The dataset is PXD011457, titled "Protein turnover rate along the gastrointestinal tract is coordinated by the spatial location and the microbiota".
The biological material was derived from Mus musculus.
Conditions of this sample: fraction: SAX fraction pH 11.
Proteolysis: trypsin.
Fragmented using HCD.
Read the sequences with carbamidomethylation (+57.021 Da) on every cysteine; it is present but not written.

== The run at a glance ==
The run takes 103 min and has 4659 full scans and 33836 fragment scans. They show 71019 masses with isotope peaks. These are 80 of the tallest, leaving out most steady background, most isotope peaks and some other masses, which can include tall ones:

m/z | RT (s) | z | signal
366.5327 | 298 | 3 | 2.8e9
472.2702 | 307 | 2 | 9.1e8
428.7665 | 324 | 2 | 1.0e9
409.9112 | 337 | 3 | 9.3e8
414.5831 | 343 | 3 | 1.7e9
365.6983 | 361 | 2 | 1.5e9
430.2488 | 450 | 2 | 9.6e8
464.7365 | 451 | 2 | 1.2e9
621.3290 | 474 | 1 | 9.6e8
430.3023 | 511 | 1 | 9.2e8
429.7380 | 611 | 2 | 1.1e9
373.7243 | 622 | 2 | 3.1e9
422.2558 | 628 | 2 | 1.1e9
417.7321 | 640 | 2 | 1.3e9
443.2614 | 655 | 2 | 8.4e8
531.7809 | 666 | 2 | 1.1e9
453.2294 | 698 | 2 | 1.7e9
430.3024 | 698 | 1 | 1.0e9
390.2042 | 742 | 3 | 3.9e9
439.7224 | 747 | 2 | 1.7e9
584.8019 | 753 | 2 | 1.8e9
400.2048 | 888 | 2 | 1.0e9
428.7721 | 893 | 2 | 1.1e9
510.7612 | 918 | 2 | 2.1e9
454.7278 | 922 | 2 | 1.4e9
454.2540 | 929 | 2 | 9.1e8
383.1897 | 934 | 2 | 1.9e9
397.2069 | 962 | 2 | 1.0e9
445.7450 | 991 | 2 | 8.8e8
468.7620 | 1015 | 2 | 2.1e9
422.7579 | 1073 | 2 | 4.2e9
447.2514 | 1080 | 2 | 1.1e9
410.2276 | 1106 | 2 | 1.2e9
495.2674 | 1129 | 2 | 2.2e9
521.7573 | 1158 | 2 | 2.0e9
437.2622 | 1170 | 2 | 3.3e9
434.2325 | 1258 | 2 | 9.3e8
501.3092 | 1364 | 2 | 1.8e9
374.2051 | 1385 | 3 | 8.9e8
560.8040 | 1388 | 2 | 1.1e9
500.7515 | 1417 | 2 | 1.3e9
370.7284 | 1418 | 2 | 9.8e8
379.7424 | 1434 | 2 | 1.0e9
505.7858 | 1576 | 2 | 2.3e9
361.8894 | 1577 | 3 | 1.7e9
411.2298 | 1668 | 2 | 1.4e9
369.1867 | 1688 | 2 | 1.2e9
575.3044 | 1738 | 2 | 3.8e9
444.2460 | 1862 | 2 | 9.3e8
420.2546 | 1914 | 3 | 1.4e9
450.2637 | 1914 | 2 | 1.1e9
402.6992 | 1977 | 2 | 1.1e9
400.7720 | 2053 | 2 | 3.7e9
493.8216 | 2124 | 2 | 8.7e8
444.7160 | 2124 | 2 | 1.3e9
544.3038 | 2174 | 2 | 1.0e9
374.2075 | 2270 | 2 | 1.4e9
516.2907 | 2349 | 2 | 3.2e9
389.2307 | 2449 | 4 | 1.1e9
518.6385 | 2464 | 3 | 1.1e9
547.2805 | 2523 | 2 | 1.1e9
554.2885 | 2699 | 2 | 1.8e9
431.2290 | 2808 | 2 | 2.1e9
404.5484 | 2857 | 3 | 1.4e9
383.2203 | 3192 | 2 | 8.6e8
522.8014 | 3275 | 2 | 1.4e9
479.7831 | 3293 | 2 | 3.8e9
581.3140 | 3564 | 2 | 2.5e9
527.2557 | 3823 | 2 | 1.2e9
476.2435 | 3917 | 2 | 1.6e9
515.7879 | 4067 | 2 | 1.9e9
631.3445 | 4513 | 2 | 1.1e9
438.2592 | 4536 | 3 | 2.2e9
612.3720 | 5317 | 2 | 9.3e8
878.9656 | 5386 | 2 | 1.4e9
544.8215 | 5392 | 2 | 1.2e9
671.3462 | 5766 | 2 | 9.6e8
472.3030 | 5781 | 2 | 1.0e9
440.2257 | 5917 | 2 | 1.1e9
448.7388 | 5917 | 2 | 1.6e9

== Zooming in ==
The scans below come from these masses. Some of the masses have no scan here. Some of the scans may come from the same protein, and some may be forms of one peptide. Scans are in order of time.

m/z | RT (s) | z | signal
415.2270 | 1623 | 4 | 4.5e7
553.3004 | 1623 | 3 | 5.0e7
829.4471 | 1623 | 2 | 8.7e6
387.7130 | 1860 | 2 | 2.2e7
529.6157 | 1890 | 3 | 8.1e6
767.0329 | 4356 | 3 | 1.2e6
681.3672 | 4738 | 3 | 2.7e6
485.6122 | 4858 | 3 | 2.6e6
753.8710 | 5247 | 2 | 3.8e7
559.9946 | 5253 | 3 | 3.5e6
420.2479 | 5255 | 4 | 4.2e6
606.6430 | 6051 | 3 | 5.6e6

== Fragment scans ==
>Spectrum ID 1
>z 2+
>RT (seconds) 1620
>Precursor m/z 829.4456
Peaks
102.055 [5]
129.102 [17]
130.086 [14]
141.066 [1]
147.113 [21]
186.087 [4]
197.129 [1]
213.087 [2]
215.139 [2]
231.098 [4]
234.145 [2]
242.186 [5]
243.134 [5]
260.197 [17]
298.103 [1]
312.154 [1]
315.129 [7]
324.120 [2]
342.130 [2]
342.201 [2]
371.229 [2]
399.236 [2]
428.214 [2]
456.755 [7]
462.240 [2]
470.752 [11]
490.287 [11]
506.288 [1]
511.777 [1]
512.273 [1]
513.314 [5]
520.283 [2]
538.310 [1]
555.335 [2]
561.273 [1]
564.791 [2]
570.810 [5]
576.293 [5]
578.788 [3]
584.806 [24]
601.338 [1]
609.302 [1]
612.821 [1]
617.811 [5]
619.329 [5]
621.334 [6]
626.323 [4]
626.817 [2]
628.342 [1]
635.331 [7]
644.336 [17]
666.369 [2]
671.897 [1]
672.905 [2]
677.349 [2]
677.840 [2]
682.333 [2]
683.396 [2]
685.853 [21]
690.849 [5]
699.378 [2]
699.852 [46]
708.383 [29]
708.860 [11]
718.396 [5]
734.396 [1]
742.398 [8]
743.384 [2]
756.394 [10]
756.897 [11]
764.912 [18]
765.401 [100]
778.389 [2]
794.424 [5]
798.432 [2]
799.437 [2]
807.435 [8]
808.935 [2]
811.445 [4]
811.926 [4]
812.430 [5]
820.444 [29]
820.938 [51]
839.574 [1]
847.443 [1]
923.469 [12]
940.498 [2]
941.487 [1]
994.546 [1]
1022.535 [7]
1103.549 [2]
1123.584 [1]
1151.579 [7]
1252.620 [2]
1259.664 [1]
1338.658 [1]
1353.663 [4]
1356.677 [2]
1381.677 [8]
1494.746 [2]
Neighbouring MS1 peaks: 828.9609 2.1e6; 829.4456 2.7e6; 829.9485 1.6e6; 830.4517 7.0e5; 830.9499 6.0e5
Peak annotations: 147.11 (y1), 260.20 (y2), 490.29 (y4), 619.33 (y5), 718.40 (y6), 847.44 (y7), 1103.55 (y9), 1259.66 (y10), 708.38 (y11++), 243.13 (b2), 399.24 (b3), 555.34 (b4), 683.40 (b5), 940.50 (b7), 470.75 (b7++), 520.28 (b8++), 584.81 (b9++), 635.33 (b10++), 699.85 (b11++), 756.39 (b12++), 129.10 (y1-H2O), 130.09 (y1-NH3), 242.19 (y2-H2O), 371.23 (y3-H2O), 621.33 (y10-H2O++), 699.38 (y11-H2O++), 538.31 (b4-NH3), 666.37 (b5-NH3), 794.42 (b6-NH3), 923.47 (b7-NH3), 462.24 (b7-NH3++), 1022.54 (b8-NH3), 511.78 (b8-NH3++), 1151.58 (b9-NH3), 576.29 (b9-NH3++), 1252.62 (b10-NH3), 626.32 (b10-H2O++), 626.82 (b10-NH3++), 1381.68 (b11-NH3), 690.85 (b11-H2O++), 1494.75 (b12-NH3), 215.14 (a2), 820.44 (precursor-H2O++), 820.94 (precursor-NH3++), 213.09 (int ET-H2O), 231.10 (int ET), 102.06 (imm(E)), 756.90 (b12++ isotope)
Peptide matches:
1. IERRQQEVETELK - near certain
Protein: U1 small nuclear ribonucleoprotein 70 kDa (Snrnp70, Q62376)

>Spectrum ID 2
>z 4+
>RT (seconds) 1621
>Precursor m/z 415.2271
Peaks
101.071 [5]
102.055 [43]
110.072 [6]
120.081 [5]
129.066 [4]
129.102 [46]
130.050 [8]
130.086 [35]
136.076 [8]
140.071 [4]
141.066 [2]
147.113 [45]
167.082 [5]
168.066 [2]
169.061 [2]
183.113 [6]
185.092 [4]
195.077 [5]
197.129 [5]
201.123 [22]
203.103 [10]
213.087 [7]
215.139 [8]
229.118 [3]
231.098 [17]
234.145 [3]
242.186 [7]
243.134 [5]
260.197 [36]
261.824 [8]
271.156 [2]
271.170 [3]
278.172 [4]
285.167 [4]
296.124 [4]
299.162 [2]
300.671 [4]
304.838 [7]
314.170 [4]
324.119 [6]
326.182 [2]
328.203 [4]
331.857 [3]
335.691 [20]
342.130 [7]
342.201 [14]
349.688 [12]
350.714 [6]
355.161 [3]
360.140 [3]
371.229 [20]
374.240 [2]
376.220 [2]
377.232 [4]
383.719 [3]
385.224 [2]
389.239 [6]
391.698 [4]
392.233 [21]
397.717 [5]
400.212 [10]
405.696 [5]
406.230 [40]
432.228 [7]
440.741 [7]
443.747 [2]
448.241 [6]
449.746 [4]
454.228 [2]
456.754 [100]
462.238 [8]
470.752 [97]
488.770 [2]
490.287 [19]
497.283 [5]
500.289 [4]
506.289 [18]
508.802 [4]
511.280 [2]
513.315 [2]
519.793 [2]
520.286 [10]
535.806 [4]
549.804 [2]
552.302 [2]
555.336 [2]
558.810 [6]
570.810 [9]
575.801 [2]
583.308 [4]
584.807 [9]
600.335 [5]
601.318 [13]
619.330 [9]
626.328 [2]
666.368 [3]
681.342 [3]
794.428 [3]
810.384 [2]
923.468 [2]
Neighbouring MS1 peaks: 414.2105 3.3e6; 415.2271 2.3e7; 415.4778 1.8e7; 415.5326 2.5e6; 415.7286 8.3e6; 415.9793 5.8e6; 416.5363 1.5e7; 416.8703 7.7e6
The same neutral mass as scan 1, in a different charge state and at about the same time. The peaks in common include scan 1's b4, b7++, b8++, b9++, y1, y2, y4 and y5.
Peak annotations: 147.11 (y1), 260.20 (y2), 389.24 (y3), 490.29 (y4), 619.33 (y5), 243.13 (b2), 555.34 (b4), 278.17 (b4++), 342.20 (b5++), 406.23 (b6++), 271.16 (b6+++), 470.75 (b7++), 314.17 (b7+++), 520.29 (b8++), 584.81 (b9++), 129.10 (y1-H2O), 130.09 (y1-NH3), 242.19 (y2-H2O), 371.23 (y3-H2O), 601.32 (y5-H2O), 666.37 (b5-NH3), 794.43 (b6-NH3), 397.72 (b6-NH3++), 923.47 (b7-NH3), 462.24 (b7-NH3++), 511.28 (b8-H2O++), 575.80 (b9-H2O++), 626.33 (b10-H2O++), 215.14 (a2), 201.12 (int EV-CO), 203.10 (int ET-CO), 213.09 (int ET-H2O), 229.12 (int EV), 231.10 (int ET), 285.17 (int RQ), 342.13 (int ETE-H2O), 360.14 (int ETE), 101.07 (imm(Q)), 102.06 (imm(E))
Peptide matches:
1. IERRQQEVETELK - near certain
Protein: U1 small nuclear ribonucleoprotein 70 kDa (Snrnp70, Q62376)

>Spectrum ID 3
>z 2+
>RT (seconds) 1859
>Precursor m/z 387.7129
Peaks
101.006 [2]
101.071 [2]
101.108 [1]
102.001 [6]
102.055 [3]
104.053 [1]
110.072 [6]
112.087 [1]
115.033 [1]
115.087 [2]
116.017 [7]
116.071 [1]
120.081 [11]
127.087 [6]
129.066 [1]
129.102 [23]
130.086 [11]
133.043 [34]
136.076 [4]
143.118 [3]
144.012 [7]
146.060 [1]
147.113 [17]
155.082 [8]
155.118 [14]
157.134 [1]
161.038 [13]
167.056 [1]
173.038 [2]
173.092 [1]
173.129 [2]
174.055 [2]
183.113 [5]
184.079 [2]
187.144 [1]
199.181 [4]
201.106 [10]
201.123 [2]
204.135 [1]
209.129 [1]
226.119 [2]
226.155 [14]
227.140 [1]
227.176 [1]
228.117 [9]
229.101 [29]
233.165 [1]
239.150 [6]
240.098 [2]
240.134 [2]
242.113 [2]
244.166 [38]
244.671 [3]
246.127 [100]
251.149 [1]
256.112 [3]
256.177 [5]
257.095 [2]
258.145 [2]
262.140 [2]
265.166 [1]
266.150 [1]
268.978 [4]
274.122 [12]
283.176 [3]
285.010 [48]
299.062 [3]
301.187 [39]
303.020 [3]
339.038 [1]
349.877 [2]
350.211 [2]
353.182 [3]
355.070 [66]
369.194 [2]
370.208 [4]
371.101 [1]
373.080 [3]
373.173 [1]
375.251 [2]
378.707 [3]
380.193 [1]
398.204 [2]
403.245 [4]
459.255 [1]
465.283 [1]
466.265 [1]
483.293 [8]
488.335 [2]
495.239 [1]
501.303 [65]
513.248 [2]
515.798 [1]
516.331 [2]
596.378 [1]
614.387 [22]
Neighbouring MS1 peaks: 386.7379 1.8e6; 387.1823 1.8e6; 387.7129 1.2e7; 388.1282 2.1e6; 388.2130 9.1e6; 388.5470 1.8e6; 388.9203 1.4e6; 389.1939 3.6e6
Peak annotations: 147.11 (y1), 244.17 (y2), 301.19 (y3), 501.30 (y5), 614.39 (y6), 274.12 (b2), 129.10 (y1-H2O), 130.09 (y1-NH3), 226.16 (y2-H2O), 227.14 (y2-NH3), 283.18 (y3-H2O), 370.21 (y4-H2O), 483.29 (y5-H2O), 596.38 (y6-H2O), 256.11 (b2-H2O), 369.19 (b3-H2O), 513.25 (b5-H2O), 133.04 (a1), 246.13 (a2), 378.71 (precursor-H2O++), 127.09 (int GP-CO), 155.08 (int GP), 173.13 (int LS-CO), 183.11 (int LS-H2O), 199.18 (int LL-CO), 201.12 (int LS), 227.18 (int LL), 240.13 (int LSG-H2O), 242.11 (int SGP), 258.15 (int LSG), 101.11 (imm(K))
Peptide matches:
1. CLLSGPK - near certain
Protein: GPI-anchor transamidase component PIGS (Pigs, Q6PD26)

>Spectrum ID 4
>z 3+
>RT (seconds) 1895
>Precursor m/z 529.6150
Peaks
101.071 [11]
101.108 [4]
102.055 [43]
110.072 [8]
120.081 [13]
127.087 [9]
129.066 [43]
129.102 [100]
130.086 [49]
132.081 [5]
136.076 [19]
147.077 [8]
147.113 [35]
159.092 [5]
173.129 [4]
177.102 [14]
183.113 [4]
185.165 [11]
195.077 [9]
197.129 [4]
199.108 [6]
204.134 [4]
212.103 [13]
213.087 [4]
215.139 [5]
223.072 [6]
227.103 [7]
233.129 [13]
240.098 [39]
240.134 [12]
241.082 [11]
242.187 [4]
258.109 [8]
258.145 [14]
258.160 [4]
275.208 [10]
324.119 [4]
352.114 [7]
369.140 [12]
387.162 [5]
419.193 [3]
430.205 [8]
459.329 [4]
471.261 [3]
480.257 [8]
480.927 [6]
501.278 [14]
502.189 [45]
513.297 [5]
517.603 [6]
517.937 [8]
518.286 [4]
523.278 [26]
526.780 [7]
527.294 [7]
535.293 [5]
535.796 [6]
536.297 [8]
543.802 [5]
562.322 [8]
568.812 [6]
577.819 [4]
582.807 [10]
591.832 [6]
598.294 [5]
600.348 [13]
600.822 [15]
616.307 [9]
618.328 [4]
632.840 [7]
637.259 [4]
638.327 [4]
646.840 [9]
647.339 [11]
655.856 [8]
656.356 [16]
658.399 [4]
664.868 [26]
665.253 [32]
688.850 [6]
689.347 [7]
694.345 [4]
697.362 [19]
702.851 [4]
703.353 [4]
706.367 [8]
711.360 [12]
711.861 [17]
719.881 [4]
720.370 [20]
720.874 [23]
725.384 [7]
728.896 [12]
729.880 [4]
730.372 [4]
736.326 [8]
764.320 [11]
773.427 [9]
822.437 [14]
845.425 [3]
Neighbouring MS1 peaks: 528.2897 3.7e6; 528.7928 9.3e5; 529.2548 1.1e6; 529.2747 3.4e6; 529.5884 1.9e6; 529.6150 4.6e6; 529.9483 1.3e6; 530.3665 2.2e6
Peak annotations: 147.11 (y1), 543.80 (y8++), 600.35 (y9++), 664.87 (y10++), 728.90 (y11++), 258.11 (b2), 527.29 (b8++), 720.37 (b11++), 129.10 (y1-H2O), 130.09 (y1-NH3), 258.15 (y2-H2O), 471.26 (y7-NH3++), 535.29 (y8-NH3++), 591.83 (y9-NH3++), 656.36 (y10-NH3++), 719.88 (y11-H2O++), 240.10 (b2-H2O), 241.08 (b2-NH3), 369.14 (b3-H2O), 518.29 (b8-H2O++), 582.81 (b9-H2O++), 646.84 (b10-H2O++), 647.34 (b10-NH3++), 711.36 (b11-H2O++), 711.86 (b11-NH3++), 102.06 (a1), 523.28 (precursor-H2O+++), 101.07 (imm(Q)), 101.11 (imm(K)), 535.80 (y8-NH3++ isotope), 720.87 (b11++ isotope)
Peptide matches:
1. EQELQRLREQEK with an M+1 precursor - near certain
Protein: Protein PRRC2C (Prrc2c, Q3TLH4)

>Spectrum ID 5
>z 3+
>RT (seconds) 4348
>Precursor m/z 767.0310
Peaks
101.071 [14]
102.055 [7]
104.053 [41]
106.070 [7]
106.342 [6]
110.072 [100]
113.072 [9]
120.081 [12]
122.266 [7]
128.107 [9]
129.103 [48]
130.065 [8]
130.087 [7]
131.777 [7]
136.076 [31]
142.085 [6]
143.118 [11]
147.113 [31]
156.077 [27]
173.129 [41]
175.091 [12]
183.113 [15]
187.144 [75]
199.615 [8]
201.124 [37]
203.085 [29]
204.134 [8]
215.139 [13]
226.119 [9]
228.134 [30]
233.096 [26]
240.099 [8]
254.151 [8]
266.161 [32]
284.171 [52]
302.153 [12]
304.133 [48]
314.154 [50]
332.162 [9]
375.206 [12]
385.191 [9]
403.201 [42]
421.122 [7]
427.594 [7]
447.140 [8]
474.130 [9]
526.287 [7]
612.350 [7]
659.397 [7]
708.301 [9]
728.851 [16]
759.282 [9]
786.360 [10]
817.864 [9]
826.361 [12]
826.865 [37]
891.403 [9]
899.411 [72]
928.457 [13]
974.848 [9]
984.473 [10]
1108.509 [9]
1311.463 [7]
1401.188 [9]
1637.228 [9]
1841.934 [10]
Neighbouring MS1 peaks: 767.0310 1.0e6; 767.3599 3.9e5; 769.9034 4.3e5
Peak annotations: 147.11 (y1), 284.17 (y2), 728.85 (y12++), 786.36 (y13++), 899.41 (y15++), 984.47 (y17++), 201.12 (b2), 332.16 (b3), 403.20 (b4), 129.10 (y1-H2O), 130.09 (y1-NH3), 266.16 (y2-H2O), 183.11 (b2-H2O), 314.15 (b3-H2O), 385.19 (b4-H2O), 173.13 (a2), 375.21 (a4), 175.09 (int MA-CO), 203.09 (int MA), 233.10 (int TM), 302.15 (int MAV), 304.13 (int TMA), 102.06 (imm(E)), 104.05 (imm(M)), 110.07 (imm(H))
Peptide matches:
1. VTMAVPEDLREACSNENVHK - very likely
Protein: a variant or close relative of RNA-binding protein FXR1 (Fxr1, Q61584)

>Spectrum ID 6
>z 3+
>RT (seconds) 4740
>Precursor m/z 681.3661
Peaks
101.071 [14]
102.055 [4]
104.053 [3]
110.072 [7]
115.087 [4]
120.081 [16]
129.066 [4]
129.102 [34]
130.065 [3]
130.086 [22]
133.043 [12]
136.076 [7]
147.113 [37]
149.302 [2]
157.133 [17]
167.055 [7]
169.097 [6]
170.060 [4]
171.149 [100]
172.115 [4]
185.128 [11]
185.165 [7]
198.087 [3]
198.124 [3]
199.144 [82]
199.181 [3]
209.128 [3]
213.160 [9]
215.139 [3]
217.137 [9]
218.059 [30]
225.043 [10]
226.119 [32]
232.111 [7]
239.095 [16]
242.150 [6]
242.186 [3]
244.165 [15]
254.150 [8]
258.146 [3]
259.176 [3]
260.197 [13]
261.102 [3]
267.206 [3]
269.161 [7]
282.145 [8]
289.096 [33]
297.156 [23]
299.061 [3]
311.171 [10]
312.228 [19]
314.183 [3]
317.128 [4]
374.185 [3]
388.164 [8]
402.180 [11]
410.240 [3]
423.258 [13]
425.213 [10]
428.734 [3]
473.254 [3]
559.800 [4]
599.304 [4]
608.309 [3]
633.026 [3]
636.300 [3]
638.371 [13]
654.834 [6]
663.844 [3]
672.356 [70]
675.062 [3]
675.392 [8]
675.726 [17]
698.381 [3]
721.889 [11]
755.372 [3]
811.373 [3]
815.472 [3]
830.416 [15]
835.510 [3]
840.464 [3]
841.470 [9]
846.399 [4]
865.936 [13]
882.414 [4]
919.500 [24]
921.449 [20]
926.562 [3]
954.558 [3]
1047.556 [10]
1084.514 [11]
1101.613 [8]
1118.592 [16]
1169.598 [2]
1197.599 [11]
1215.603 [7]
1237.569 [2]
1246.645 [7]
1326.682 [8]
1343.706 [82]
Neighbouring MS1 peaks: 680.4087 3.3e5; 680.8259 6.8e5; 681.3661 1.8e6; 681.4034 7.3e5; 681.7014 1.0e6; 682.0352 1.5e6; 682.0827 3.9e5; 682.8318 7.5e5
Peak annotations: 147.11 (y1), 260.20 (y2), 423.26 (y3), 919.50 (y7), 1047.56 (y8), 1118.59 (y9), 559.80 (y9++), 1246.65 (y10), 1343.71 (y11), 672.36 (y11++), 721.89 (y12++), 830.42 (y14++), 865.94 (y15++), 199.14 (b2), 312.23 (b3), 129.10 (y1-H2O), 130.09 (y1-NH3), 242.19 (y2-H2O), 1326.68 (y11-NH3), 663.84 (y11-NH3++), 171.15 (a2), 129.07 (int AG), 157.13 (int LA-CO), 185.13 (int LA), 185.17 (int VL-CO), 198.12 (int PQ-CO), 213.16 (int VL), 218.06 (int GC), 226.12 (int PQ), 242.15 (int LAG), 289.10 (int AGC), 297.16 (int PQA), 317.13 (int GCV), 388.16 (int AGCV), 402.18 (int LAGC), 425.21 (int PQAQ), 101.07 (imm(Q)), 133.04 (imm(C(cam))), 136.08 (imm(Y))
Peptide matches:
1. VVLAGCVPQAQPRQDYLK - near certain
Protein: Threonylcarbamoyladenosine tRNA methylthiotransferase (Cdkal1, Q91WE6)

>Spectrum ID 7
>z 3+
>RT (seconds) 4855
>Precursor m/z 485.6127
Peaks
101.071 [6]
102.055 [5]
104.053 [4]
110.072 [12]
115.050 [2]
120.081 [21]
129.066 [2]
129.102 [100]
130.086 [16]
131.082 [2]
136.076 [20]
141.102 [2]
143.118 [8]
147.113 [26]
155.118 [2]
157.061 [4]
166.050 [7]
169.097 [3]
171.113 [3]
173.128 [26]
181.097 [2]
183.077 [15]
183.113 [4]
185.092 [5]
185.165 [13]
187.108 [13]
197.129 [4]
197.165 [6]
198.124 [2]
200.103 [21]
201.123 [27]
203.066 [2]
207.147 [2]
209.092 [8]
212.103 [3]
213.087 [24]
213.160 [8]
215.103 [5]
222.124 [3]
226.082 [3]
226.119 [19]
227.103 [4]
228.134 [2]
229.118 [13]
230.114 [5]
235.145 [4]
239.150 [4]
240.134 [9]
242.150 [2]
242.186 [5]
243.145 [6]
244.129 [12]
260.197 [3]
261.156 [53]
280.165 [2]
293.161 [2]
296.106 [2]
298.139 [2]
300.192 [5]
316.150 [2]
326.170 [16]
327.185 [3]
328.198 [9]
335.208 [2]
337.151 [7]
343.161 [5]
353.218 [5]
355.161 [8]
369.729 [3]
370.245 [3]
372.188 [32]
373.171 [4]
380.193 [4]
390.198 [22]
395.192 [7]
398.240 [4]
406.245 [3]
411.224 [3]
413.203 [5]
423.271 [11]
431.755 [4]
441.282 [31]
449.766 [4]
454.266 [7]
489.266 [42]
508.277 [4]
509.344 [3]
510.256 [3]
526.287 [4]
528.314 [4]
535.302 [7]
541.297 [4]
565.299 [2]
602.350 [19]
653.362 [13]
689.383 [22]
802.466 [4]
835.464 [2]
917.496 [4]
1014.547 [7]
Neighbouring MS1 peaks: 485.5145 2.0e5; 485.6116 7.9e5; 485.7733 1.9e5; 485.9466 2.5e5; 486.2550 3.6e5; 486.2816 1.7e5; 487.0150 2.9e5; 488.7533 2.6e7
Peak annotations: 147.11 (y1), 261.16 (y2), 131.08 (y2++), 390.20 (y3), 489.27 (y4), 602.35 (y5), 689.38 (y6), 802.47 (y7), 917.50 (y8), 1014.55 (y9), 200.10 (b2), 328.20 (b3), 441.28 (b4), 653.36 (b6), 327.19 (b6++), 129.10 (y1-H2O), 130.09 (y1-NH3), 243.15 (y2-H2O), 244.13 (y2-NH3), 372.19 (y3-H2O), 373.17 (y3-NH3), 183.08 (b2-NH3), 423.27 (b4-H2O), 835.46 (b8-H2O), 298.14 (int DLS-H2O), 300.19 (int SLV), 316.15 (int DLS), 326.17 (int LPD), 343.16 (int VEN), 370.25 (int QKL), 413.20 (int PDLS), 454.27 (int KLPD), 526.29 (int PDLSL), 101.07 (imm(Q)), 102.06 (imm(E))
Peptide matches:
1. AQKLPDLSLVENK - near certain
Protein: Protein PRRC2C (Prrc2c, Q3TLH4)

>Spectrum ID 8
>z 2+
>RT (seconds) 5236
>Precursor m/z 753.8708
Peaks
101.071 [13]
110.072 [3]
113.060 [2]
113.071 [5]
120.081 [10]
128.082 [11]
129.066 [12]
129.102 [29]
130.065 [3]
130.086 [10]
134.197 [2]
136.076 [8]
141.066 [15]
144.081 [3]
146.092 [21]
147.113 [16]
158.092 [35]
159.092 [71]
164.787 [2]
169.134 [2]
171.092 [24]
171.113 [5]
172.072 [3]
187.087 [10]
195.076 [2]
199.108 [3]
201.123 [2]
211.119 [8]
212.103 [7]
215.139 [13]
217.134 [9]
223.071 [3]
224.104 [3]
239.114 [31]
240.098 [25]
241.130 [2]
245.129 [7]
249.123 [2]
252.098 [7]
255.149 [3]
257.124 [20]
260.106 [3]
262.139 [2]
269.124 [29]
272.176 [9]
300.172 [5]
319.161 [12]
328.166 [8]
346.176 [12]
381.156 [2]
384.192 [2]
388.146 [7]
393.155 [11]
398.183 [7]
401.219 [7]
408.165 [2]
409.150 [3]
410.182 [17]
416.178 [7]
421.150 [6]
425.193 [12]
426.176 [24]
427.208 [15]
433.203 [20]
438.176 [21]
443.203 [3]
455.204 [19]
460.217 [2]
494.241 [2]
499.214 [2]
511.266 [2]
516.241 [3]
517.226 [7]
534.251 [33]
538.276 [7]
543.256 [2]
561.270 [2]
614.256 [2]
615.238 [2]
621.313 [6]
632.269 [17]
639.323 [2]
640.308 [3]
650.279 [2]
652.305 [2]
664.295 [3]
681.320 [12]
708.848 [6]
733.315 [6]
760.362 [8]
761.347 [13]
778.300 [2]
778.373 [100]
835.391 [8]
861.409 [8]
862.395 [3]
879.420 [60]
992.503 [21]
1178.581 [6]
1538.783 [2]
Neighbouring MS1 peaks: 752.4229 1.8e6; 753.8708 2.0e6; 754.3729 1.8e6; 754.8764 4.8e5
Peak annotations: none made
Peptide matches: unknown

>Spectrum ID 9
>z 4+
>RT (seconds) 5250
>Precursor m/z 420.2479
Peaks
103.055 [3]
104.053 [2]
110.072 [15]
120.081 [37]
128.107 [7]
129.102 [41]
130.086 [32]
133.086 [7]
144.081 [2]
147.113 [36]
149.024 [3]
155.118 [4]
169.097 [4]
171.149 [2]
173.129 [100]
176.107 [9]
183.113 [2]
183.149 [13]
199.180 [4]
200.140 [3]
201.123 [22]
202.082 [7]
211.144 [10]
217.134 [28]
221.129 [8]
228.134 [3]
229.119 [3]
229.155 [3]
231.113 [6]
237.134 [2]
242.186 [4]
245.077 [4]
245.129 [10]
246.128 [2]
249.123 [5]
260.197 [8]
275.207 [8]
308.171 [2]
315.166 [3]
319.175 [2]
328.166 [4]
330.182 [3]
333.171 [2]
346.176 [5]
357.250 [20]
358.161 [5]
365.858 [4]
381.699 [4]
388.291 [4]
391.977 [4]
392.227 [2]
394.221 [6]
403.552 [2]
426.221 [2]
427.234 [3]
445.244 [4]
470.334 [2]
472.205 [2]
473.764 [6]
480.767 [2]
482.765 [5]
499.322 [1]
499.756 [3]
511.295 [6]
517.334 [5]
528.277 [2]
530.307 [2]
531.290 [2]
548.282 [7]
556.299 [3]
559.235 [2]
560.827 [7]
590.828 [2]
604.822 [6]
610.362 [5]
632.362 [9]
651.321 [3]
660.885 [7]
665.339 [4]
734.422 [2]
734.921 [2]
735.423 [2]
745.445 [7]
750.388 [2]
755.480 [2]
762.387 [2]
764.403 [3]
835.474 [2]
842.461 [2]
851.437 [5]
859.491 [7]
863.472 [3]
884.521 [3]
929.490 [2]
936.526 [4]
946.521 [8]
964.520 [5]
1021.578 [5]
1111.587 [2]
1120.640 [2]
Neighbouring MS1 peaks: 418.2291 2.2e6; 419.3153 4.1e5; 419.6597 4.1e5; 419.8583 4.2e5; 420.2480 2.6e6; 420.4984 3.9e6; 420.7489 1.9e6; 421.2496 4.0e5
Peak annotations: 147.11 (y1), 260.20 (y2), 357.25 (y3), 470.33 (y4), 755.48 (y6), 884.52 (y7), 1021.58 (y8), 511.30 (y8++), 1120.64 (y9), 560.83 (y9++), 610.36 (y10++), 660.89 (y11++), 734.42 (y12++), 391.98 (y13++++), 211.14 (b2), 604.82 (b10++), 403.55 (b10+++), 129.10 (y1-H2O), 130.09 (y1-NH3), 242.19 (y2-H2O), 183.15 (a2), 328.17 (int PFT-H2O), 346.18 (int PFT), 445.24 (int PFTV), 528.28 (int EREI), 110.07 (imm(H)), 120.08 (imm(F)), 392.23 (y13++++ isotope), 734.92 (y12++ isotope), 735.42 (y12++ 2nd isotope)
Peptide matches:
1. LPFTVVHEREIPLK - near certain
Protein: GPI-anchor transamidase component PIGS (Pigs, Q6PD26)
Likely co-fragmented peptide: SLLSNLDEIKK, charge 3, m/z 420.58; its peaks: 201.12 (b2), 275.21 (y2), 388.29 (y3), 517.33 (y4), 632.36 (y5), 745.45 (y6), 859.49 (y7), 946.52 (y8)

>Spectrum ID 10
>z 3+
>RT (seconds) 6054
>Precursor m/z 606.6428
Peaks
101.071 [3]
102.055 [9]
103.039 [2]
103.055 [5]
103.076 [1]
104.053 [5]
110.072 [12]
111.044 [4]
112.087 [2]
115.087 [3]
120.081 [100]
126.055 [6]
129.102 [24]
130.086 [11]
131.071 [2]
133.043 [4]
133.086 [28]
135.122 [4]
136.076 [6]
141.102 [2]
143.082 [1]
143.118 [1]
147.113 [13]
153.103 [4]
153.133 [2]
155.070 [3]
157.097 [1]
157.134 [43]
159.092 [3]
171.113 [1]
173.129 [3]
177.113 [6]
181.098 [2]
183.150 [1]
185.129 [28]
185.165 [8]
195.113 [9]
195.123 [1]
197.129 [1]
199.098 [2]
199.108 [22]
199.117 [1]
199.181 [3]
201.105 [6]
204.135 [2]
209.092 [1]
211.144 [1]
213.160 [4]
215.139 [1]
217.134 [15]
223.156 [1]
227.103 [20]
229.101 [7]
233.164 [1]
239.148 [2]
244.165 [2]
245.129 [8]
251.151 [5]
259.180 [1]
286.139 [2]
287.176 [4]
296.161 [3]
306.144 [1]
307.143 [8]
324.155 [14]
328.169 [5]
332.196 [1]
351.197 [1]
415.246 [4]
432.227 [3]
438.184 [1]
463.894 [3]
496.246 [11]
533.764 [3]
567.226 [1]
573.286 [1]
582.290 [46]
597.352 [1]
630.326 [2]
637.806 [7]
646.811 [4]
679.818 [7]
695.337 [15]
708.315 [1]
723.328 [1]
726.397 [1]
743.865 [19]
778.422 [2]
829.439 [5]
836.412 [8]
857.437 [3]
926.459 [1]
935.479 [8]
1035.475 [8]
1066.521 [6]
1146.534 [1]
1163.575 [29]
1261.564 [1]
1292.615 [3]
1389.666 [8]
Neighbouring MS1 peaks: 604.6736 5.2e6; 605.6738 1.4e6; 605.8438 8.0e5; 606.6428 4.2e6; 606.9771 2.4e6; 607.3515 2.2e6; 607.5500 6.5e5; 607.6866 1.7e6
Peak annotations: 147.11 (y1), 307.14 (y2), 438.18 (y3), 567.23 (y4), 723.33 (y5), 836.41 (y6), 935.48 (y7), 1066.52 (y8), 533.76 (y8++), 1163.58 (y9), 582.29 (y9++), 1292.62 (y10), 646.81 (y10++), 1389.67 (y11), 695.34 (y11++), 743.87 (y12++), 496.25 (y12+++), 185.13 (b2), 332.20 (b3), 129.10 (y1-H2O), 130.09 (y1-NH3), 573.29 (y9-H2O++), 637.81 (y10-H2O++), 157.13 (a2), 185.17 (int VL-CO), 195.11 (int PP), 199.11 (int PE-CO), 201.11 (int PM-CO), 209.09 (int PE-H2O), 213.16 (int VL), 217.13 (int FP-CO), 227.10 (int PE), 229.10 (int PM), 245.13 (int FP), 306.14 (int PPE-H2O), 324.16 (int PPE), 328.17 (int PMV), 597.35 (int PMVLR), 726.40 (int PMVLRE), 102.06 (imm(E)), 104.05 (imm(M)), 112.09 (imm(R-NH3)), 120.08 (imm(F)), 133.04 (imm(C(cam)))
Peptide matches:
1. ALFPPEPMVLREMCK - near certain
Protein: Patatin-like phospholipase domain-containing protein 2 (Pnpla2, Q8BJ56)

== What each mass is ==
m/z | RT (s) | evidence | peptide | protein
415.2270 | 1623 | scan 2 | IERRQQEVETELK | Snrnp70
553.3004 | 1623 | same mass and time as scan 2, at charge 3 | IERRQQEVETELK | Snrnp70
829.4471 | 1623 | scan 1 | IERRQQEVETELK | Snrnp70
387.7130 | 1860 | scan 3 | CLLSGPK | Pigs
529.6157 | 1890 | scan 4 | EQELQRLREQEK with an M+1 precursor | Prrc2c
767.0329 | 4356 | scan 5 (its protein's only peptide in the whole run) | VTMAVPEDLREACSNENVHK | a variant or close relative of Fxr1 (rests on one peptide)
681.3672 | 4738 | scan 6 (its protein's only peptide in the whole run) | VVLAGCVPQAQPRQDYLK | Cdkal1 (rests on one peptide)
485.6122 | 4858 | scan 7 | AQKLPDLSLVENK | Prrc2c
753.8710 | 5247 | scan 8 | unknown | -
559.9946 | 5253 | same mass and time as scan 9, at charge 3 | LPFTVVHEREIPLK | Pigs
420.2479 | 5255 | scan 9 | LPFTVVHEREIPLK | Pigs
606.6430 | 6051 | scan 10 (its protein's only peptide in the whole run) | ALFPPEPMVLREMCK | Pnpla2 (rests on one peptide)

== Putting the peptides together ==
- Scans 3 and 9: 2 peptides of GPI-anchor transamidase component PIGS (Pigs, Q6PD26). These scans cover residues 82-95 and 408-414 of its 555 residues.
- Scans 4 and 7: 2 peptides of Protein PRRC2C (Prrc2c, Q3TLH4). These scans cover residues 553-564 and 2050-2062 of its 2846 residues.